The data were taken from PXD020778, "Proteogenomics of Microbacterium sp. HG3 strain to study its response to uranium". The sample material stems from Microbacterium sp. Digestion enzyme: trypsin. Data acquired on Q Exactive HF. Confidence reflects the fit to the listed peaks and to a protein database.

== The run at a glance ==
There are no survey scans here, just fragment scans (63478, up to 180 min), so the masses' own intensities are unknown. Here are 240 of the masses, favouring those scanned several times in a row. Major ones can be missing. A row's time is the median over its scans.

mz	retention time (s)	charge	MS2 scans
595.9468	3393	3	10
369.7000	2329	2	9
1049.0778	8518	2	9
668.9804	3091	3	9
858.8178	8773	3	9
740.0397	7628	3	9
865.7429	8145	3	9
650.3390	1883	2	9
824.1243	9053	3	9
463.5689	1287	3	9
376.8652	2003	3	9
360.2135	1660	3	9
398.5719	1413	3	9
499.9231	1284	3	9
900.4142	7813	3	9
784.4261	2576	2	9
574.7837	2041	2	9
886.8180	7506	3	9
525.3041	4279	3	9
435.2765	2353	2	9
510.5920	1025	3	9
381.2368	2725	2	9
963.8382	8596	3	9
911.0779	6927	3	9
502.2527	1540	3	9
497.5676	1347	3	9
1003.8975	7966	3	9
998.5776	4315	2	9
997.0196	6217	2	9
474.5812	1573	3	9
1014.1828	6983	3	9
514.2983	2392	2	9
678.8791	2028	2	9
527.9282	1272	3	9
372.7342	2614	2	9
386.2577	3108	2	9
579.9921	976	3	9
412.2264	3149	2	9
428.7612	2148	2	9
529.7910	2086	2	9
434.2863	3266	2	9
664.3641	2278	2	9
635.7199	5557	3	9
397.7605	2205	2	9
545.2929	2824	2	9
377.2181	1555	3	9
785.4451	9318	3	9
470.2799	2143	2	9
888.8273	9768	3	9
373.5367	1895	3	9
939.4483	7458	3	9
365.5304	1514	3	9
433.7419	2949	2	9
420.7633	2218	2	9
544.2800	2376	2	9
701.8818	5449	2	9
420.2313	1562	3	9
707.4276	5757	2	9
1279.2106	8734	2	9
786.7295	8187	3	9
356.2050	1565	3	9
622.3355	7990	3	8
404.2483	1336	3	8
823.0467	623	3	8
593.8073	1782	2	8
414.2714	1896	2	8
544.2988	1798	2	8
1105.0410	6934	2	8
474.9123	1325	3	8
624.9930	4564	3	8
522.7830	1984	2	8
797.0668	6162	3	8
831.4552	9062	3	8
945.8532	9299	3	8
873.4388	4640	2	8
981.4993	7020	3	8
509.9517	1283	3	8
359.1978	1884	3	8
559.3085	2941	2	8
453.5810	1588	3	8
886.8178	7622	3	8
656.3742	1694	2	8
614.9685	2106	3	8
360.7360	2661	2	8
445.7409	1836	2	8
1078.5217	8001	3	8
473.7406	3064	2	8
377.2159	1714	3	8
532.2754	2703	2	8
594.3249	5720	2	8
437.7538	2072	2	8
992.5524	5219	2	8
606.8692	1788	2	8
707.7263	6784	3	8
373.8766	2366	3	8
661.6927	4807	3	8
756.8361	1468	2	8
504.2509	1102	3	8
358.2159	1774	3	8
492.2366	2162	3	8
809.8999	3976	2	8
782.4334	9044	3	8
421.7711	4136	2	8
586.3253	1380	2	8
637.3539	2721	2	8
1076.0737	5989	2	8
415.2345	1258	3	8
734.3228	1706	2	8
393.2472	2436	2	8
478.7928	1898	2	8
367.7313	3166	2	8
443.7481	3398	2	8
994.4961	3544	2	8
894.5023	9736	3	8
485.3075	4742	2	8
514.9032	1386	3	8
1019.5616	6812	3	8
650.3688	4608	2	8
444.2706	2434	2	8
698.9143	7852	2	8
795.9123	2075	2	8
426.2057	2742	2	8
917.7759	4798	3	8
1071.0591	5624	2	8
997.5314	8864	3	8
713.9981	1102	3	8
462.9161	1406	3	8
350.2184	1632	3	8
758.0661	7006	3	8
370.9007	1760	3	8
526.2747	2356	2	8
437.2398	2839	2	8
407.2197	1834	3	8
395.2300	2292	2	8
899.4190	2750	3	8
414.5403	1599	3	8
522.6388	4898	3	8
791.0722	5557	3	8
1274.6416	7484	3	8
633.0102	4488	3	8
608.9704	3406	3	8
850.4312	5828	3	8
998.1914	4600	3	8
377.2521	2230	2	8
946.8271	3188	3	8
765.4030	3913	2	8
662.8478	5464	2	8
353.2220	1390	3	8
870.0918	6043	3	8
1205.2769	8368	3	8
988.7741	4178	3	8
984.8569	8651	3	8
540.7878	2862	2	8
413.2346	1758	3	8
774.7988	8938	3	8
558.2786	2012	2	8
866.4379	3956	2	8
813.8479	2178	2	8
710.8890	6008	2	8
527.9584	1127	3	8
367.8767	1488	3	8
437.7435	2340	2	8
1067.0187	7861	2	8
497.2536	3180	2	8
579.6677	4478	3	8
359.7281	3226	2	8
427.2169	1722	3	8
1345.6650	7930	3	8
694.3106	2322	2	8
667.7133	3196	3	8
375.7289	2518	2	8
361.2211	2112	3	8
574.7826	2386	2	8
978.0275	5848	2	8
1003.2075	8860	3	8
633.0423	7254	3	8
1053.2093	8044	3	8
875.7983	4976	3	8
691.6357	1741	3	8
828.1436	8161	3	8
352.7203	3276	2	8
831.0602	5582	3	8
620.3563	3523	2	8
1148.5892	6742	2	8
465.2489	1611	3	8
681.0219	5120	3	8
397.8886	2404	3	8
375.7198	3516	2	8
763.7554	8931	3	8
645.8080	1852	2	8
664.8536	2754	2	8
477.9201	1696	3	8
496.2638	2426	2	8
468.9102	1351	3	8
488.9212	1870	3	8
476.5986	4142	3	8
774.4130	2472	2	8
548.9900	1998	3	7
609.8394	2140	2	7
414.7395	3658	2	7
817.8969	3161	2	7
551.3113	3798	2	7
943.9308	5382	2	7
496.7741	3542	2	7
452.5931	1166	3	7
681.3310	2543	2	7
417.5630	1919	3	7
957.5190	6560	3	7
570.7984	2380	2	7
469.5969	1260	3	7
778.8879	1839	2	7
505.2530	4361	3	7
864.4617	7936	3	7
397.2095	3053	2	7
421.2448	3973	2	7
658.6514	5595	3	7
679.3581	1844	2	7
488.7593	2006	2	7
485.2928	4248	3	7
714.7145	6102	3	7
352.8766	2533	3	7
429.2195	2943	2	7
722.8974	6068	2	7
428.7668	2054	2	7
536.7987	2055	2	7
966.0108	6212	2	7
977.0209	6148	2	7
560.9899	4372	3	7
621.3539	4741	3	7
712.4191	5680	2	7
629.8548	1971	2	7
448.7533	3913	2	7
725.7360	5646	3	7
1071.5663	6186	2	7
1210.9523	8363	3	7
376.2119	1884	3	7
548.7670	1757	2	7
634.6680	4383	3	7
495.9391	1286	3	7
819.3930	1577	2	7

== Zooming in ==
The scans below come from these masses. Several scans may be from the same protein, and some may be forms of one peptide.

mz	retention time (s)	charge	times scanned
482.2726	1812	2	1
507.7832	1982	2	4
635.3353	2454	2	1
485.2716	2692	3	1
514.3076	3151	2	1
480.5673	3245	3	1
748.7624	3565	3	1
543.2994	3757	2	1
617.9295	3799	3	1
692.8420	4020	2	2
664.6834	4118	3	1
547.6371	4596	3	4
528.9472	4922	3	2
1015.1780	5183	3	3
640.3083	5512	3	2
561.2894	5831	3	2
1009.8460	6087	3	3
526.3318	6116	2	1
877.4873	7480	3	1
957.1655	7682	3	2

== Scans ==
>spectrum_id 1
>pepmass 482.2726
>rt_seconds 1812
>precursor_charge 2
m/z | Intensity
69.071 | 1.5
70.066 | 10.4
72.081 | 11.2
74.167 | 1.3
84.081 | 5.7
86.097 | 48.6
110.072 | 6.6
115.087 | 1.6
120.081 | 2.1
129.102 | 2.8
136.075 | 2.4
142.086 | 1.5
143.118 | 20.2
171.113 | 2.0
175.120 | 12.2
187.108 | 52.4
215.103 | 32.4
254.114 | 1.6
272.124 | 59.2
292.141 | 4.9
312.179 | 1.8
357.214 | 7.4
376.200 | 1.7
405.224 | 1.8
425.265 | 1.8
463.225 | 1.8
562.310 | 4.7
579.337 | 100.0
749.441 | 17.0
Candidate: DVGIPGHLR (0.99)
From: Histidinol-phosphate transaminase (NMQ05_06555, A0ACD4B9I5, Microbacterium maritypicum)
Fragment matches:
| m/z | ion |
|---|---|
| 175.120 | y1 |
| 425.265 | y3 |
| 579.337 | y5 |
| 749.441 | y7 |
| 215.103 | b2 |
| 272.124 | b3 |
| 562.310 | y5-NH3 |
| 254.114 | b3-H2O |
| 187.108 | a2 |
| 143.118 | GI-CO internal |
| 171.113 | GI internal |
| 292.141 | PGH internal |
| 405.224 | IPGH internal |
| 70.066 | immonium P |
| 72.081 | immonium V |
| 86.097 | immonium L/I |
| 110.072 | immonium H |

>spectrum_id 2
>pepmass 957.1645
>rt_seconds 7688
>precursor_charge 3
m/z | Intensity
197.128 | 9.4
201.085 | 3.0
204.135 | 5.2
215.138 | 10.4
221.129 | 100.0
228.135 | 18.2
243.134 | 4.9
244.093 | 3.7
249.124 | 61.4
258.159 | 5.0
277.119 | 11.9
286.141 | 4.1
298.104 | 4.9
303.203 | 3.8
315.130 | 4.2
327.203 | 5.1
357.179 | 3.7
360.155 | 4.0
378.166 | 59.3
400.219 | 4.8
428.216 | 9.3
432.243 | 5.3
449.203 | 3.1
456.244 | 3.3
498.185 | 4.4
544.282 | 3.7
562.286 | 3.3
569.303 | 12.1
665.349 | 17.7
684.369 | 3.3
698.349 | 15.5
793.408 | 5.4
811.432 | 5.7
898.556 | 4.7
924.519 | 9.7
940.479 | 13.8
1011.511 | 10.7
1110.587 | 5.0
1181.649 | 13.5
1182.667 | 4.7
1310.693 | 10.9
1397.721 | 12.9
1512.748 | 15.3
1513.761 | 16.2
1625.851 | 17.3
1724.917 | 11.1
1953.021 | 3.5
Candidate: TFEIAADGIVQVLDSEGTVLIEHEVGK (0.99)
Fragment matches:
| m/z | ion |
|---|---|
| 204.135 | y2 |
| 303.203 | y3 |
| 432.243 | y4 |
| 569.303 | y5 |
| 698.349 | y6 |
| 811.432 | y7 |
| 924.519 | y8 |
| 1181.649 | y11 |
| 1310.693 | y12 |
| 1397.721 | y13 |
| 1512.748 | y14 |
| 1625.851 | y15 |
| 1724.917 | y16 |
| 249.124 | b2 |
| 378.166 | b3 |
| 562.286 | b5 |
| 793.408 | y7-H2O |
| 1110.587 | y21-NH3++ |
| 360.155 | b3-H2O |
| 544.282 | b5-H2O |
| 221.129 | a2 |
| 215.138 | EI-CO internal |
| 228.135 | VQ internal |
| 243.134 | EI internal |
| 244.093 | ADG internal |
| 277.119 | FE internal |
| 286.141 | DGI internal |
| 315.130 | AADG internal |
| 327.203 | VQV internal |
| 357.179 | ADGI internal |
| 456.244 | QVLD internal |
| 1513.761 | y14 iso1 |

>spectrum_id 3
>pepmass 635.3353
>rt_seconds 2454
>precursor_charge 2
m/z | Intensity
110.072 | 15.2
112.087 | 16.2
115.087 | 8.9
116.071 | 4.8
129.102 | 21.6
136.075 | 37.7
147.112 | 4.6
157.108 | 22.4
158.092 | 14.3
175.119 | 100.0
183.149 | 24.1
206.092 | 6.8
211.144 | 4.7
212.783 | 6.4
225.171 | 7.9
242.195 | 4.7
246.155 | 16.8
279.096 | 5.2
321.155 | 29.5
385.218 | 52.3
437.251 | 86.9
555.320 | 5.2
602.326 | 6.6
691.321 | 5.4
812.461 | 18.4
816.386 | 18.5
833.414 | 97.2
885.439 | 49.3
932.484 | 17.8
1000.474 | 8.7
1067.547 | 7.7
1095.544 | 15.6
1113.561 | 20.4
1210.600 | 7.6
Candidate: RIDAVYDVYR (0.99)
From: Bifunctional (P)ppGpp synthetase/guanosine-3',5'-bis(Diphosphate) 3'-pyrophosphohydrolase (NMQ05_08710, A0ACD4BAH1, Microbacterium maritypicum)
Fragment matches:
| m/z | ion |
|---|---|
| 175.119 | y1 |
| 437.251 | y3 |
| 885.439 | y7 |
| 1000.474 | y8 |
| 1113.561 | y9 |
| 385.218 | b3 |
| 555.320 | b5 |
| 833.414 | b7 |
| 932.484 | b8 |
| 1095.544 | b9 |
| 157.108 | y1-H2O |
| 158.092 | y1-NH3 |
| 321.155 | y2-NH3 |
| 816.386 | b7-NH3 |
| 242.195 | a2 |
| 1067.547 | a9 |
| 279.096 | YD internal |
| 112.087 | immonium R-NH3 |
| 136.075 | immonium Y |

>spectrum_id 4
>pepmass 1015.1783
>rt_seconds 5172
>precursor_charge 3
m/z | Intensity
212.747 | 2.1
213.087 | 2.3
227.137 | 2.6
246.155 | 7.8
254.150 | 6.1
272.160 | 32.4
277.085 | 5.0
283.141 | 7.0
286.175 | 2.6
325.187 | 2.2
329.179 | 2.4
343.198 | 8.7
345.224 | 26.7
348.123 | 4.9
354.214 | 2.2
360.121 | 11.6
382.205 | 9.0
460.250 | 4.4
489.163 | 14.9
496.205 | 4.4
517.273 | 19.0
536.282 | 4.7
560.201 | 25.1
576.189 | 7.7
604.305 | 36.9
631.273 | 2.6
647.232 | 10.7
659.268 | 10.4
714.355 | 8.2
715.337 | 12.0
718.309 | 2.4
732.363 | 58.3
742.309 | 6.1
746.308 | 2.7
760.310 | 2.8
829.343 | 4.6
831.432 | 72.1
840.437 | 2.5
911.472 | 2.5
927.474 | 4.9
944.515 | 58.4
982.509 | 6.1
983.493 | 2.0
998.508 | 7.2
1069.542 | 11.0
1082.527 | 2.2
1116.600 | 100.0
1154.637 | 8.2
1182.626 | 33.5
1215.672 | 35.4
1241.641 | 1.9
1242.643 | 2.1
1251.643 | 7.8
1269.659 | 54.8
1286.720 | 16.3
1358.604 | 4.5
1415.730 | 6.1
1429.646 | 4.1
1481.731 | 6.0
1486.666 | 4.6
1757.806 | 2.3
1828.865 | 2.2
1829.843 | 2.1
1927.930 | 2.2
Candidate: TVAAGPGPDRFLSPDM[+15.9949]EAVTALVQSGDVAR (0.99)
Fragment matches:
| m/z | ion |
|---|---|
| 246.155 | y2 |
| 345.224 | y3 |
| 460.250 | y4 |
| 517.273 | y5 |
| 604.305 | y6 |
| 732.363 | y7 |
| 831.432 | y8 |
| 944.515 | y9 |
| 1116.600 | y11 |
| 1215.672 | y12 |
| 272.160 | b3 |
| 343.198 | b4 |
| 1069.542 | b11 |
| 1182.626 | b12 |
| 1269.659 | b13 |
| 1481.731 | b15 |
| 1757.806 | b17 |
| 1828.865 | b18 |
| 1927.930 | b19 |
| 714.355 | y7-H2O |
| 715.337 | y7-NH3 |
| 254.150 | b3-H2O |
| 325.187 | b4-H2O |
| 382.205 | b5-H2O |
| 536.282 | b7-H2O |
| 1251.643 | b13-H2O |
| 1154.637 | a12 |
| 213.087 | PD internal |
| 277.085 | M[+15.9949]E internal |
| 283.141 | AGPG internal |
| 286.175 | TAL internal |
| 348.123 | M[+15.9949]EA internal |
| 360.121 | PDM[+15.9949] internal |
| 489.163 | PDM[+15.9949]E internal |
| 560.201 | PDM[+15.9949]EA internal |
| 659.268 | PDM[+15.9949]EAV internal |

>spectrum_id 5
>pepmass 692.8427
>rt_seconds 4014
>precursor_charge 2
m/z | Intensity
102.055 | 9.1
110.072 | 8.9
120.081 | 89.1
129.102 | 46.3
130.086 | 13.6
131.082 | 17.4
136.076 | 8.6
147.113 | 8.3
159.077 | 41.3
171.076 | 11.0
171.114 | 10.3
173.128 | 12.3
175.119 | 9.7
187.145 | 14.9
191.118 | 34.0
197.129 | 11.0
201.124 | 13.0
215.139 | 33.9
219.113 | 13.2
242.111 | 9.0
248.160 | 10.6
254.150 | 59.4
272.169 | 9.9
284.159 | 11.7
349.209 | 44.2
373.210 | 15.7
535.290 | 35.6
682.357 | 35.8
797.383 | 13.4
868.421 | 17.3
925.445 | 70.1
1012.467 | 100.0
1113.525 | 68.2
Candidate: ASLTSGADFWTTK (0.99)
From: Exo-alpha-(1->6)-L-arabinopyranosidase (MLI01_27100, A0A4Y4B7H8, Microbacterium maritypicum)
Fragment matches:
| m/z | ion |
|---|---|
| 147.113 | y1 |
| 248.160 | y2 |
| 349.209 | y3 |
| 535.290 | y4 |
| 682.357 | y5 |
| 797.383 | y6 |
| 868.421 | y7 |
| 925.445 | y8 |
| 1012.467 | y9 |
| 1113.525 | y10 |
| 159.077 | b2 |
| 373.210 | b4 |
| 129.102 | y1-H2O |
| 130.086 | y1-NH3 |
| 254.150 | b3-H2O |
| 131.082 | a2 |
| 173.128 | SL-CO internal |
| 187.145 | LT-CO internal |
| 197.129 | LT-H2O internal |
| 201.124 | SL internal |
| 215.139 | LT internal |
| 120.081 | immonium F |

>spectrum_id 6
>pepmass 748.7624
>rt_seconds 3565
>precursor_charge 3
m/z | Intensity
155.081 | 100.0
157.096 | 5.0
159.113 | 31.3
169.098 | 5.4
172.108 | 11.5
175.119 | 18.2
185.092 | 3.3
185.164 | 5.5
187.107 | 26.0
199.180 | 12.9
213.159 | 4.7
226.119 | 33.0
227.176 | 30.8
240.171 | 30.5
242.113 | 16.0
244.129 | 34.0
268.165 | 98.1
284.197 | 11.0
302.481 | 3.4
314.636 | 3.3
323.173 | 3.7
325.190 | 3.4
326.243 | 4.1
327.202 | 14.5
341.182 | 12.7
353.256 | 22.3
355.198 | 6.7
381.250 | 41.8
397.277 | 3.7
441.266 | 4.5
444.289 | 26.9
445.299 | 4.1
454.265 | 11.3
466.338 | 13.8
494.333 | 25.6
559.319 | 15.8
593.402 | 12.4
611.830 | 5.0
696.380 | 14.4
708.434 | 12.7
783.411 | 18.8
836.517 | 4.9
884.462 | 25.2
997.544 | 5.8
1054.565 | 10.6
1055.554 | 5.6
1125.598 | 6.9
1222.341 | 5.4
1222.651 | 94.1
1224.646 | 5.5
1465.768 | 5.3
Candidate: VSPGILLVDKPAGLTSHDVVAR (0.99)
From: tRNA pseudouridine synthase B (truB, A0AAD3X4A1, Microbacterium maritypicum)
Fragment matches:
| m/z | ion |
|---|---|
| 175.119 | y1 |
| 444.289 | y4 |
| 559.319 | y5 |
| 696.380 | y6 |
| 783.411 | y7 |
| 884.462 | y8 |
| 997.544 | y9 |
| 1054.565 | y10 |
| 1125.598 | y11 |
| 1222.651 | y12 |
| 611.830 | y12++ |
| 1465.768 | y14 |
| 187.107 | b2 |
| 341.182 | b4 |
| 454.265 | b5 |
| 169.098 | b2-H2O |
| 323.173 | b4-H2O |
| 159.113 | a2 |
| 226.119 | PAG internal |
| 242.113 | SPG internal |
| 268.165 | PGI internal |
| 284.197 | GIL internal |
| 326.243 | LLV internal |
| 355.198 | SPGI internal |
| 381.250 | PGIL internal |
| 494.333 | PGILL internal |
| 593.402 | PGILLV internal |

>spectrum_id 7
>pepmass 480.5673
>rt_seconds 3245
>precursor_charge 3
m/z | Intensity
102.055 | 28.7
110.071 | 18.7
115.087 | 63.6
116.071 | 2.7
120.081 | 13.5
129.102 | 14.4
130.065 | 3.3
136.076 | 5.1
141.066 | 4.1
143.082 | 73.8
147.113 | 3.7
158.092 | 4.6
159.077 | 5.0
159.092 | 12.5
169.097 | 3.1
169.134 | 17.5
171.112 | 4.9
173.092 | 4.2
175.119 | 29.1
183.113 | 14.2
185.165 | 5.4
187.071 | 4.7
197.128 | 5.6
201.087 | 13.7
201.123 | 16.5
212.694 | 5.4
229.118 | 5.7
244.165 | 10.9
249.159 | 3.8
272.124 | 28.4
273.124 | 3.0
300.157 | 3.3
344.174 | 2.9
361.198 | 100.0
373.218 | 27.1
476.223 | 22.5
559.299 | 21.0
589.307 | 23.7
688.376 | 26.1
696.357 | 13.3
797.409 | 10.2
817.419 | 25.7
Candidate: IGEDDLTHWPTR (0.99)
Fragment matches:
| m/z | ion |
|---|---|
| 175.119 | y1 |
| 373.218 | y3 |
| 559.299 | y4 |
| 696.357 | y5 |
| 797.409 | y6 |
| 171.112 | b2 |
| 300.157 | b3 |
| 158.092 | y1-NH3 |
| 102.055 | immonium E |
| 110.071 | immonium H |
| 159.092 | immonium W |
Likely interfering peptide: AAEVLDWR, 2+, precursor 480.25. Ions: b2 143.082, b3 272.124, y2 361.198, y3 476.223, y4 589.307, y5 688.376, y6 817.419

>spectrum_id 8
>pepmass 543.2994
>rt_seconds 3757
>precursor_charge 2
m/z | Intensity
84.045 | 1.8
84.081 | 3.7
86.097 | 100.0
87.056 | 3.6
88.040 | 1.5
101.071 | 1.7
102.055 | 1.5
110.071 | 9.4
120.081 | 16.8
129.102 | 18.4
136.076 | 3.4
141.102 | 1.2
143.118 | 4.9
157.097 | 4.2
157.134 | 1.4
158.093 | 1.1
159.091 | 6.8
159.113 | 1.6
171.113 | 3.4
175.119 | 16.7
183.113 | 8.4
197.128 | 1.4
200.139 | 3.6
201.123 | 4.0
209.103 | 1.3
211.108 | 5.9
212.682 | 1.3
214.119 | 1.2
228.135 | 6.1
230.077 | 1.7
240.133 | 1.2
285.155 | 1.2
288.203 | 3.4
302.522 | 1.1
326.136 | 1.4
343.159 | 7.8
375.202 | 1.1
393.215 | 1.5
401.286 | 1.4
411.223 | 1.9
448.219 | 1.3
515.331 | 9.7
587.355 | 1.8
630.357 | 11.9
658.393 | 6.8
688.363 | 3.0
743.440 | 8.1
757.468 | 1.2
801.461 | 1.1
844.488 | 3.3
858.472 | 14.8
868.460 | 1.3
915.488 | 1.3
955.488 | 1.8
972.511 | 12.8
Candidate: INDLDNLIR (0.99)
From: Bifunctional (P)ppGpp synthetase/guanosine-3',5'-bis(Diphosphate) 3'-pyrophosphohydrolase (NMQ05_08710, A0ACD4BAH1, Microbacterium maritypicum)
Fragment matches:
| m/z | ion |
|---|---|
| 175.119 | y1 |
| 288.203 | y2 |
| 401.286 | y3 |
| 515.331 | y4 |
| 630.357 | y5 |
| 743.440 | y6 |
| 858.472 | y7 |
| 972.511 | y8 |
| 228.135 | b2 |
| 343.159 | b3 |
| 158.093 | y1-NH3 |
| 955.488 | y8-NH3 |
| 211.108 | b2-NH3 |
| 326.136 | b3-NH3 |
| 200.139 | a2 |
| 230.077 | ND internal |
| 86.097 | immonium L/I |
| 87.056 | immonium N |
| 88.040 | immonium D |

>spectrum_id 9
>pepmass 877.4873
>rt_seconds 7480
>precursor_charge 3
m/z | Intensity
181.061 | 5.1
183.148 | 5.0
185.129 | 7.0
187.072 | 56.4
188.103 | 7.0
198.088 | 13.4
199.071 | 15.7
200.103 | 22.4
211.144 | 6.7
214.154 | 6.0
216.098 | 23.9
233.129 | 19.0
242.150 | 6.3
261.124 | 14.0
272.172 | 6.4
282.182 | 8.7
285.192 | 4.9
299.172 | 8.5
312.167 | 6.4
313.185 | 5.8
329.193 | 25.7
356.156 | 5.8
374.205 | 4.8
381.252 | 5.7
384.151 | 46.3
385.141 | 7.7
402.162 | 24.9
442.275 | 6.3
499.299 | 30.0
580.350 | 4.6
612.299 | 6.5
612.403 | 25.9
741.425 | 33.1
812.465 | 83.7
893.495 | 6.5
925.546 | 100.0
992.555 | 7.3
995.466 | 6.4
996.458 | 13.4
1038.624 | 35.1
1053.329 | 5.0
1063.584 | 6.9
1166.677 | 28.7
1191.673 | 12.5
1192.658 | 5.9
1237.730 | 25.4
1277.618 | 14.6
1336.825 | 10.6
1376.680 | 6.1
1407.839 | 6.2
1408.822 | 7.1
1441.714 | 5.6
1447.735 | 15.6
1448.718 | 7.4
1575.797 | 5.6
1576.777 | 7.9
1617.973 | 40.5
Candidate: QSGEPYITHPLAVAQILAELGLGPR (0.90)
From: Bifunctional (P)ppGpp synthetase/guanosine-3',5'-bis(Diphosphate) 3'-pyrophosphohydrolase (NMQ05_08710, A0ACD4BAH1, Microbacterium maritypicum)
Fragment matches:
| m/z | ion |
|---|---|
| 272.172 | y2 |
| 329.193 | y3 |
| 442.275 | y4 |
| 499.299 | y5 |
| 741.425 | y7 |
| 812.465 | y8 |
| 925.546 | y9 |
| 1038.624 | y10 |
| 1166.677 | y11 |
| 1237.730 | y12 |
| 1407.839 | y14 |
| 1617.973 | y16 |
| 216.098 | b2 |
| 402.162 | b4 |
| 612.299 | b11++ |
| 312.167 | y3-NH3 |
| 198.088 | b2-H2O |
| 199.071 | b2-NH3 |
| 384.151 | b4-H2O |
| 385.141 | b4-NH3 |
| 995.466 | b9-H2O |
| 996.458 | b9-NH3 |
| 1277.618 | b12-NH3 |
| 1376.680 | b13-NH3 |
| 1447.735 | b14-NH3 |
| 1575.797 | b15-NH3 |
| 188.103 | a2 |
| 183.148 | PL-CO internal |
| 185.129 | LA internal |
| 187.072 | GE internal |
| 200.103 | AQ internal |
| 211.144 | PL internal |
| 214.154 | QI-CO internal |
| 233.129 | PY-CO internal |
| 242.150 | QI internal |
| 261.124 | PY internal |
| 282.182 | PLA internal |
| 299.172 | VAQ internal |
| 313.185 | AQI internal |
| 374.205 | PYI internal |
| 381.252 | PLAV internal |

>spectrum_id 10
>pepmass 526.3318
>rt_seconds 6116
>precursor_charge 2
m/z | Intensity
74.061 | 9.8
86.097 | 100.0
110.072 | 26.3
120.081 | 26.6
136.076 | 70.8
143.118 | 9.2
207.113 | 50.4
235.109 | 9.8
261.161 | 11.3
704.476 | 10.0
Candidate: AYLFLLLAK (0.90)
Fragment matches:
| m/z | ion |
|---|---|
| 704.476 | y6 |
| 235.109 | b2 |
| 207.113 | a2 |
| 261.161 | LF internal |
| 86.097 | immonium L/I |
| 120.081 | immonium F |
| 136.076 | immonium Y |

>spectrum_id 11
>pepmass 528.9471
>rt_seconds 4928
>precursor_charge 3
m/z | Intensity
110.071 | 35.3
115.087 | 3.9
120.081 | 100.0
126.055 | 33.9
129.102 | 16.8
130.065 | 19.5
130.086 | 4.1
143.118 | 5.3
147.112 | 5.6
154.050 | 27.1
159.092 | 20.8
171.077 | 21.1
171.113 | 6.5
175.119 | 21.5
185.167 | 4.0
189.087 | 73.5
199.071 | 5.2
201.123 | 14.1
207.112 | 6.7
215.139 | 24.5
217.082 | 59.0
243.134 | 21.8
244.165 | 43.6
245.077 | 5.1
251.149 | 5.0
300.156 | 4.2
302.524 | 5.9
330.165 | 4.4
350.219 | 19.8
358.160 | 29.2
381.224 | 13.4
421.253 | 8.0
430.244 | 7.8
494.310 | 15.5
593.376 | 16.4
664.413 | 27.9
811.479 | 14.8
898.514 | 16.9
Candidate: SELEDLSFAVLHPK (0.99)
From: Bifunctional (P)ppGpp synthetase/guanosine-3',5'-bis(Diphosphate) 3'-pyrophosphohydrolase (NMQ05_08710, A0ACD4BAH1, Microbacterium maritypicum)
Fragment matches:
| m/z | ion |
|---|---|
| 147.112 | y1 |
| 244.165 | y2 |
| 381.224 | y3 |
| 494.310 | y4 |
| 593.376 | y5 |
| 664.413 | y6 |
| 811.479 | y7 |
| 898.514 | y8 |
| 217.082 | b2 |
| 330.165 | b3 |
| 129.102 | y1-H2O |
| 130.086 | y1-NH3 |
| 199.071 | b2-H2O |
| 189.087 | a2 |
| 143.118 | AV-CO internal |
| 171.113 | AV internal |
| 201.123 | LS internal |
| 215.139 | EL-CO internal |
| 243.134 | EL internal |
| 245.077 | ED internal |
| 251.149 | LH internal |
| 350.219 | VLH internal |
| 358.160 | LED internal |
| 421.253 | AVLH internal |
| 110.071 | immonium H |
| 120.081 | immonium F |

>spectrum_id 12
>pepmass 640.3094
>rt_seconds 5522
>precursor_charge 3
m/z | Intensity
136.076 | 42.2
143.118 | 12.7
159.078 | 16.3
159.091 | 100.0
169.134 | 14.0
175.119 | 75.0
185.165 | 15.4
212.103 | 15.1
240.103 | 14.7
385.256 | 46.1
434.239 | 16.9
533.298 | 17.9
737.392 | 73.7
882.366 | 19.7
Candidate: NPDAGPSQDWLGFVASTR selected as M+1 (0.90)
From: Bifunctional (P)ppGpp synthetase/guanosine-3',5'-bis(Diphosphate) 3'-pyrophosphohydrolase (NMQ05_08710, A0ACD4BAH1, Microbacterium maritypicum)
Fragment matches:
| m/z | ion |
|---|---|
| 175.119 | y1 |
| 434.239 | y4 |
| 533.298 | y5 |
| 737.392 | y7 |
| 212.103 | b2 |
| 882.366 | b9 |
| 159.078 | AS internal |
| 159.091 | immonium W |

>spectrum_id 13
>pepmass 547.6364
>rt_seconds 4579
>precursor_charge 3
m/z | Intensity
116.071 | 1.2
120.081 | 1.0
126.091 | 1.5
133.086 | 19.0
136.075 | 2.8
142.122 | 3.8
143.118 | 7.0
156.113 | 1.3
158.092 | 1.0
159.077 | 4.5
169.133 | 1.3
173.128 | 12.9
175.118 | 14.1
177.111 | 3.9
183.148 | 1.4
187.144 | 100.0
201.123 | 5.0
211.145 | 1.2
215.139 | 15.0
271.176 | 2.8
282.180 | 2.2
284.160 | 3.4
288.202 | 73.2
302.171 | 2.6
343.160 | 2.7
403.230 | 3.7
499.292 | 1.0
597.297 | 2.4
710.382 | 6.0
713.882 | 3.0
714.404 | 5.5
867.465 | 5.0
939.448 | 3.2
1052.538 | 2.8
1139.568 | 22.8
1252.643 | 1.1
Candidate: TLSLNDLPLRDDLR (0.90)
From: Histidinol-phosphate transaminase (NMQ05_06555, A0ACD4B9I5, Microbacterium maritypicum)
Fragment matches:
| m/z | ion |
|---|---|
| 175.118 | y1 |
| 288.202 | y2 |
| 403.230 | y3 |
| 499.292 | y8++ |
| 713.882 | y12++ |
| 215.139 | b2 |
| 302.171 | b3 |
| 158.092 | y1-NH3 |
| 271.176 | y2-NH3 |
| 867.465 | y7-NH3 |
| 284.160 | b3-H2O |
| 187.144 | a2 |
| 173.128 | LS-CO internal |
| 183.148 | LP-CO internal |
| 201.123 | LS internal |
| 211.145 | LP internal |
| 343.160 | LND internal |
| 597.297 | PLRDD internal |
| 710.382 | PLRDDL internal |

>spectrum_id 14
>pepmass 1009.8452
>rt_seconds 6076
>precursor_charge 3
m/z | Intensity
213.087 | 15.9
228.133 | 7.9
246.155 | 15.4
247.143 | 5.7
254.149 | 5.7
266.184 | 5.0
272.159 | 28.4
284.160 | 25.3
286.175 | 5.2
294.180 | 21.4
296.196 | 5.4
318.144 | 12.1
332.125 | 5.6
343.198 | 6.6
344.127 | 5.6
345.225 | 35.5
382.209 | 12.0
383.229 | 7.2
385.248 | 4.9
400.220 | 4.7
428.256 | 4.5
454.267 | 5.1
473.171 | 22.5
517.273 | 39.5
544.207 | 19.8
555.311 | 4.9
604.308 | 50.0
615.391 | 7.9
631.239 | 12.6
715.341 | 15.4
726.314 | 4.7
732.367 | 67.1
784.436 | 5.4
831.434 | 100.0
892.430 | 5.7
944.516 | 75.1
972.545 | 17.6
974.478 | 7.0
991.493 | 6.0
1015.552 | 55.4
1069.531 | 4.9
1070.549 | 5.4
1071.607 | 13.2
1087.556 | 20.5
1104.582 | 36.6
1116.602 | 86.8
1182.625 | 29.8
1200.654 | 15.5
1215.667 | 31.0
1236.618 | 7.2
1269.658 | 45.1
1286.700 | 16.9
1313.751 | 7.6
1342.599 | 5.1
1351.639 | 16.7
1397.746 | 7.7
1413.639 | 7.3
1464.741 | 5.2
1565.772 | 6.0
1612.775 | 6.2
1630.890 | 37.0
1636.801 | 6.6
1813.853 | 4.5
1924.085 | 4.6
Against scan 4, the neutral mass is about 16.00 Da lighter. Recurring here: scan 4's y3, y5, y6, y7, y8, y9, y11 and y12.
Candidate: TVAAGPGPDRFLSPDMEAVTALVQSGDVAR (0.99)
Fragment matches:
| m/z | ion |
|---|---|
| 246.155 | y2 |
| 345.225 | y3 |
| 517.273 | y5 |
| 604.308 | y6 |
| 732.367 | y7 |
| 831.434 | y8 |
| 944.516 | y9 |
| 1015.552 | y10 |
| 1116.602 | y11 |
| 1215.667 | y12 |
| 1286.700 | y13 |
| 272.159 | b3 |
| 343.198 | b4 |
| 400.220 | b5 |
| 1069.531 | b11 |
| 1182.625 | b12 |
| 1269.658 | b13 |
| 1612.775 | b16 |
| 715.341 | y7-NH3 |
| 1397.746 | y14-H2O |
| 254.149 | b3-H2O |
| 382.209 | b5-H2O |
| 213.087 | PD internal |
| 228.133 | VQ internal |
| 286.175 | TAL internal |
| 332.125 | MEA internal |
| 344.127 | PDM internal |
| 473.171 | PDME internal |
| 544.207 | PDMEA internal |

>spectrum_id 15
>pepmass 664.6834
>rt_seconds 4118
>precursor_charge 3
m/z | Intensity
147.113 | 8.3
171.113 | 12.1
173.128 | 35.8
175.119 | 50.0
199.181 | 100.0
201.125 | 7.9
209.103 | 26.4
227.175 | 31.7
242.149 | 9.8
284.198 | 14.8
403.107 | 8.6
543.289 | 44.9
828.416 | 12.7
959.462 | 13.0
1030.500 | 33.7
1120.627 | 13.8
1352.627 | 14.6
Candidate: LLGAATLGGAHAMGIDVGPDR (0.90)
From: Amidohydrolase family protein (PWF71_17160, A0AAJ6AQK0, Microbacterium maritypicum)
Fragment matches:
| m/z | ion |
|---|---|
| 175.119 | y1 |
| 543.289 | y5 |
| 828.416 | y8 |
| 959.462 | y9 |
| 1030.500 | y10 |
| 1352.627 | y14 |
| 227.175 | b2 |
| 284.198 | b3 |
| 199.181 | a2 |
| 171.113 | LG internal |
| 209.103 | AH internal |
| 242.149 | LGA internal |

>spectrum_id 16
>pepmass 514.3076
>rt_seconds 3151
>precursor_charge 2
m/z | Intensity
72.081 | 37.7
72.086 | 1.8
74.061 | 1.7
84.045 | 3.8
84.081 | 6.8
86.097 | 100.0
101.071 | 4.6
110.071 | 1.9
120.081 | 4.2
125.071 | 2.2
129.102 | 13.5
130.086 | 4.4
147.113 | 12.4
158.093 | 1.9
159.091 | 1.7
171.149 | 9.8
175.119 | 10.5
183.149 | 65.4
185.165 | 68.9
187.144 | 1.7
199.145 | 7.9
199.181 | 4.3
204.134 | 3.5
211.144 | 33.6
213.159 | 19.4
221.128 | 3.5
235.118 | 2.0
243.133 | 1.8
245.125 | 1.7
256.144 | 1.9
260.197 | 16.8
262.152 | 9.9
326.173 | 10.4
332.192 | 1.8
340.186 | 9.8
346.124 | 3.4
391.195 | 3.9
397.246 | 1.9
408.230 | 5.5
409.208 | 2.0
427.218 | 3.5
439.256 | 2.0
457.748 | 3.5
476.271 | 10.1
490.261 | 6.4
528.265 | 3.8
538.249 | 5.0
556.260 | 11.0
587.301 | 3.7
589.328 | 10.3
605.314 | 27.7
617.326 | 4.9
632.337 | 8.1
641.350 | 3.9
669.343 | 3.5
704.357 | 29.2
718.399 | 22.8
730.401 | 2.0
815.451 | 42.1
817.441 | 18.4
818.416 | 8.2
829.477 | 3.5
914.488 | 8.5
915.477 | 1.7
Candidate: LVPLESELK (0.99)
From: Bifunctional (P)ppGpp synthetase/guanosine-3',5'-bis(Diphosphate) 3'-pyrophosphohydrolase (NMQ05_08710, A0ACD4BAH1, Microbacterium maritypicum)
Fragment matches:
| m/z | ion |
|---|---|
| 147.113 | y1 |
| 260.197 | y2 |
| 476.271 | y4 |
| 605.314 | y5 |
| 718.399 | y6 |
| 815.451 | y7 |
| 408.230 | y7++ |
| 213.159 | b2 |
| 129.102 | y1-H2O |
| 130.086 | y1-NH3 |
| 587.301 | y5-H2O |
| 185.165 | a2 |
| 183.149 | PL-CO internal |
| 211.144 | PL internal |
| 243.133 | LE internal |
| 340.186 | PLE internal |
| 346.124 | ESE internal |
| 427.218 | PLES internal |
| 439.256 | VPLE internal |
| 556.260 | PLESE internal |
| 669.343 | PLESEL internal |
| 72.081 | immonium V |
| 84.045 | immonium E-H2O |
| 84.081 | immonium K-NH3 |
| 86.097 | immonium L/I |

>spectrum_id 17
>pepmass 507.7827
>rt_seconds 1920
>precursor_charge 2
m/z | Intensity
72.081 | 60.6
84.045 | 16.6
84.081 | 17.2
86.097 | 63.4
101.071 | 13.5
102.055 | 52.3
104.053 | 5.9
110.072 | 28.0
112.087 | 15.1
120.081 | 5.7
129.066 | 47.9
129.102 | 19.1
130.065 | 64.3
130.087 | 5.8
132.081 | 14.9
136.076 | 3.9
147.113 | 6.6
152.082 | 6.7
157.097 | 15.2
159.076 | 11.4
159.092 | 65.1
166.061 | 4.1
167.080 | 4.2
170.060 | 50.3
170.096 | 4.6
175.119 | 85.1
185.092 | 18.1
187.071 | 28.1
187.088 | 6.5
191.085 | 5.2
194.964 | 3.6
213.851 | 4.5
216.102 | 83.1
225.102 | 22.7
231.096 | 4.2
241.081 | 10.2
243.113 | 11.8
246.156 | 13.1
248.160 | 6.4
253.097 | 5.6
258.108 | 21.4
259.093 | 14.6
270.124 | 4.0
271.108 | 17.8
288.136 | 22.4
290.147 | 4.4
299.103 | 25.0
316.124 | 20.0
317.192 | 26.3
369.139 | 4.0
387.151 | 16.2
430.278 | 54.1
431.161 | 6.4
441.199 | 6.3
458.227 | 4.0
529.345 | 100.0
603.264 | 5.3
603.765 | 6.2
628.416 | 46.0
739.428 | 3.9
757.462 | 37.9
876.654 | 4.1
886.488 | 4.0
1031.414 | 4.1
Candidate: AGEEVVLAAR (0.99)
From: tRNA pseudouridine synthase B (truB, A0AAD3X4A1, Microbacterium maritypicum)
Fragment matches:
| m/z | ion |
|---|---|
| 175.119 | y1 |
| 246.156 | y2 |
| 317.192 | y3 |
| 430.278 | y4 |
| 529.345 | y5 |
| 628.416 | y6 |
| 757.462 | y7 |
| 886.488 | y8 |
| 129.066 | b2 |
| 258.108 | b3 |
| 387.151 | b4 |
| 369.139 | b4-H2O |
| 101.071 | a2 |
| 159.076 | GE-CO internal |
| 187.071 | GE internal |
| 231.096 | EE-CO internal |
| 241.081 | EE-H2O internal |
| 259.093 | EE internal |
| 72.081 | immonium V |
| 84.045 | immonium E-H2O |
| 86.097 | immonium L/I |
| 102.055 | immonium E |
| 112.087 | immonium R-NH3 |

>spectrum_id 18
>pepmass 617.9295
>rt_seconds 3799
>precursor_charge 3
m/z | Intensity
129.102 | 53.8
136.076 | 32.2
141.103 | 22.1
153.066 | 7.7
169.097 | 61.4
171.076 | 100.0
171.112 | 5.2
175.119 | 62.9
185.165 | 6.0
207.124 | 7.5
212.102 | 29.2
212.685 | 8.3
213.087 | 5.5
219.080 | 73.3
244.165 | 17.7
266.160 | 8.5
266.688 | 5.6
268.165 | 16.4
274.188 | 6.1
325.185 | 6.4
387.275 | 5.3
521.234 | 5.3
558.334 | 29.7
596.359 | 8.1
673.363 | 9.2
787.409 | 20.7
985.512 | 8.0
Candidate: none found

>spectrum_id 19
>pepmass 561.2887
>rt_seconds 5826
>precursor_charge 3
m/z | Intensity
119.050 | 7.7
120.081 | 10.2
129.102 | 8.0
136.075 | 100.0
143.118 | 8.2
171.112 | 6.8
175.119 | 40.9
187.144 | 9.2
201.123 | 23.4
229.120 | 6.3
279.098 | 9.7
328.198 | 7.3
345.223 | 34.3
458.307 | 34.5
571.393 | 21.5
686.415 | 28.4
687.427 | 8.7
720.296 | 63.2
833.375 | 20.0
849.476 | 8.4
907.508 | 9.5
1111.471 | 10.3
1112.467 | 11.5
Candidate: GREFDDIYDLIGIR (0.99)
From: Bifunctional (P)ppGpp synthetase/guanosine-3',5'-bis(Diphosphate) 3'-pyrophosphohydrolase (NMQ05_08710, A0ACD4BAH1, Microbacterium maritypicum)
Fragment matches:
| m/z | ion |
|---|---|
| 175.119 | y1 |
| 345.223 | y3 |
| 458.307 | y4 |
| 571.393 | y5 |
| 686.415 | y6 |
| 849.476 | y7 |
| 720.296 | b6 |
| 833.375 | b7 |
| 1111.471 | b9 |
| 328.198 | y3-NH3 |
| 143.118 | IG-CO internal |
| 171.112 | IG internal |
| 201.123 | DI-CO internal |
| 229.120 | DI internal |
| 279.098 | YD internal |
| 120.081 | immonium F |
| 136.075 | immonium Y |
| 1112.467 | b9 iso1 |

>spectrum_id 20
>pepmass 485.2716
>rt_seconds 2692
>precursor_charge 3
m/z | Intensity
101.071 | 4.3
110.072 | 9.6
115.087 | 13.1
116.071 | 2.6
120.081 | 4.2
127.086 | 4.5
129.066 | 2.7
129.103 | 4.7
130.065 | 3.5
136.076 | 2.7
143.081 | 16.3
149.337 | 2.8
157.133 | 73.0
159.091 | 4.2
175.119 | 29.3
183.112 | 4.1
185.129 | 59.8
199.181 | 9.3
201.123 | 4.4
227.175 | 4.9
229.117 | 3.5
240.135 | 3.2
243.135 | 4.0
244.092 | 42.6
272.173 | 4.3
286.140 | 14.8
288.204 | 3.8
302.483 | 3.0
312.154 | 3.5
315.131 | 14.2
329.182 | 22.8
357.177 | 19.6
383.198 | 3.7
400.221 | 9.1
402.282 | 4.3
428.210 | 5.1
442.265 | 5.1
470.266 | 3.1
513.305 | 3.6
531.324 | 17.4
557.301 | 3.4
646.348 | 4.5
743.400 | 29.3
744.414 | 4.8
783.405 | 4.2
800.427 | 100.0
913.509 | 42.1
Candidate: IAAGDLLGPDEKVR (0.99)
From: Malate dehydrogenase (NMQ05_02640, A0ACD4B7D2, Microbacterium maritypicum)
Fragment matches:
| m/z | ion |
|---|---|
| 175.119 | y1 |
| 402.282 | y3 |
| 531.324 | y4 |
| 646.348 | y5 |
| 743.400 | y6 |
| 800.427 | y7 |
| 913.509 | y8 |
| 185.129 | b2 |
| 428.210 | b5 |
| 513.305 | y4-H2O |
| 783.405 | y7-NH3 |
| 157.133 | a2 |
| 400.221 | a5 |
| 101.071 | AG-CO internal |
| 115.087 | AA-CO internal |
| 129.066 | AG internal |
| 143.081 | AA internal |
| 199.181 | LL-CO internal |
| 201.123 | DL-CO internal |
| 227.175 | LL internal |
| 229.117 | DL internal |
| 244.092 | AGD internal |
| 286.140 | GDL internal |
| 315.131 | AAGD internal |
| 357.177 | AGDL internal |

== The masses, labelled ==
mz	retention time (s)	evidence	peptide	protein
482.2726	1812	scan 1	DVGIPGHLR	Histidinol-phosphate transaminase (A0ACD4B9I5)
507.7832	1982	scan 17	AGEEVVLAAR	truB
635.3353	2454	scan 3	RIDAVYDVYR	Bifunctional (P)ppGpp synthetase/guanosine-3',5'-bis(Diphosphate) 3'-pyrophosphohydrolase (A0ACD4BAH1)
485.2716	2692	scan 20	IAAGDLLGPDEKVR	Malate dehydrogenase (A0ACD4B7D2)
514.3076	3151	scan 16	LVPLESELK	Bifunctional (P)ppGpp synthetase/guanosine-3',5'-bis(Diphosphate) 3'-pyrophosphohydrolase (A0ACD4BAH1)
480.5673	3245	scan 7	IGEDDLTHWPTR	-
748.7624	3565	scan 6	VSPGILLVDKPAGLTSHDVVAR	truB
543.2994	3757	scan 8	INDLDNLIR	Bifunctional (P)ppGpp synthetase/guanosine-3',5'-bis(Diphosphate) 3'-pyrophosphohydrolase (A0ACD4BAH1)
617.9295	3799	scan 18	unknown	-
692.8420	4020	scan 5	ASLTSGADFWTTK	Exo-alpha-(1->6)-L-arabinopyranosidase (A0A4Y4B7H8)
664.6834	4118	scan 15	LLGAATLGGAHAMGIDVGPDR	Amidohydrolase family protein (A0AAJ6AQK0)
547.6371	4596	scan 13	TLSLNDLPLRDDLR	Histidinol-phosphate transaminase (A0ACD4B9I5)
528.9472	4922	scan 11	SELEDLSFAVLHPK	Bifunctional (P)ppGpp synthetase/guanosine-3',5'-bis(Diphosphate) 3'-pyrophosphohydrolase (A0ACD4BAH1)
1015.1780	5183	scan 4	TVAAGPGPDRFLSPDM[+15.9949]EAVTALVQSGDVAR	-
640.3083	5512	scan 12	NPDAGPSQDWLGFVASTR selected as M+1	Bifunctional (P)ppGpp synthetase/guanosine-3',5'-bis(Diphosphate) 3'-pyrophosphohydrolase (A0ACD4BAH1)
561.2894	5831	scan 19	GREFDDIYDLIGIR	Bifunctional (P)ppGpp synthetase/guanosine-3',5'-bis(Diphosphate) 3'-pyrophosphohydrolase (A0ACD4BAH1)
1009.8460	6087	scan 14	TVAAGPGPDRFLSPDMEAVTALVQSGDVAR	-
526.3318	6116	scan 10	AYLFLLLAK	-
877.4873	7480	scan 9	QSGEPYITHPLAVAQILAELGLGPR	Bifunctional (P)ppGpp synthetase/guanosine-3',5'-bis(Diphosphate) 3'-pyrophosphohydrolase (A0ACD4BAH1)
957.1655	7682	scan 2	TFEIAADGIVQVLDSEGTVLIEHEVGK	-

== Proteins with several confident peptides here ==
- Scans 1 and 13: 2 peptides of Histidinol-phosphate transaminase (NMQ05_06555, A0ACD4B9I5, Microbacterium maritypicum). These scans cover residues 2-15 and 330-338 of its 361 residues.
- Scans 3, 8, 9, 11, 12, 16 and 19: 7 peptides of Bifunctional (P)ppGpp synthetase/guanosine-3',5'-bis(Diphosphate) 3'-pyrophosphohydrolase (NMQ05_08710, A0ACD4BAH1, Microbacterium maritypicum). These scans cover residues 27-35, 66-90, 204-217, 275-288, 458-466, 478-495 and 737-746 of its 750 residues.
- Scans 6 and 17: 2 peptides of tRNA pseudouridine synthase B (truB, A0AAD3X4A1, Microbacterium maritypicum). These scans cover residues 2-23 and 138-147 of its 297 residues.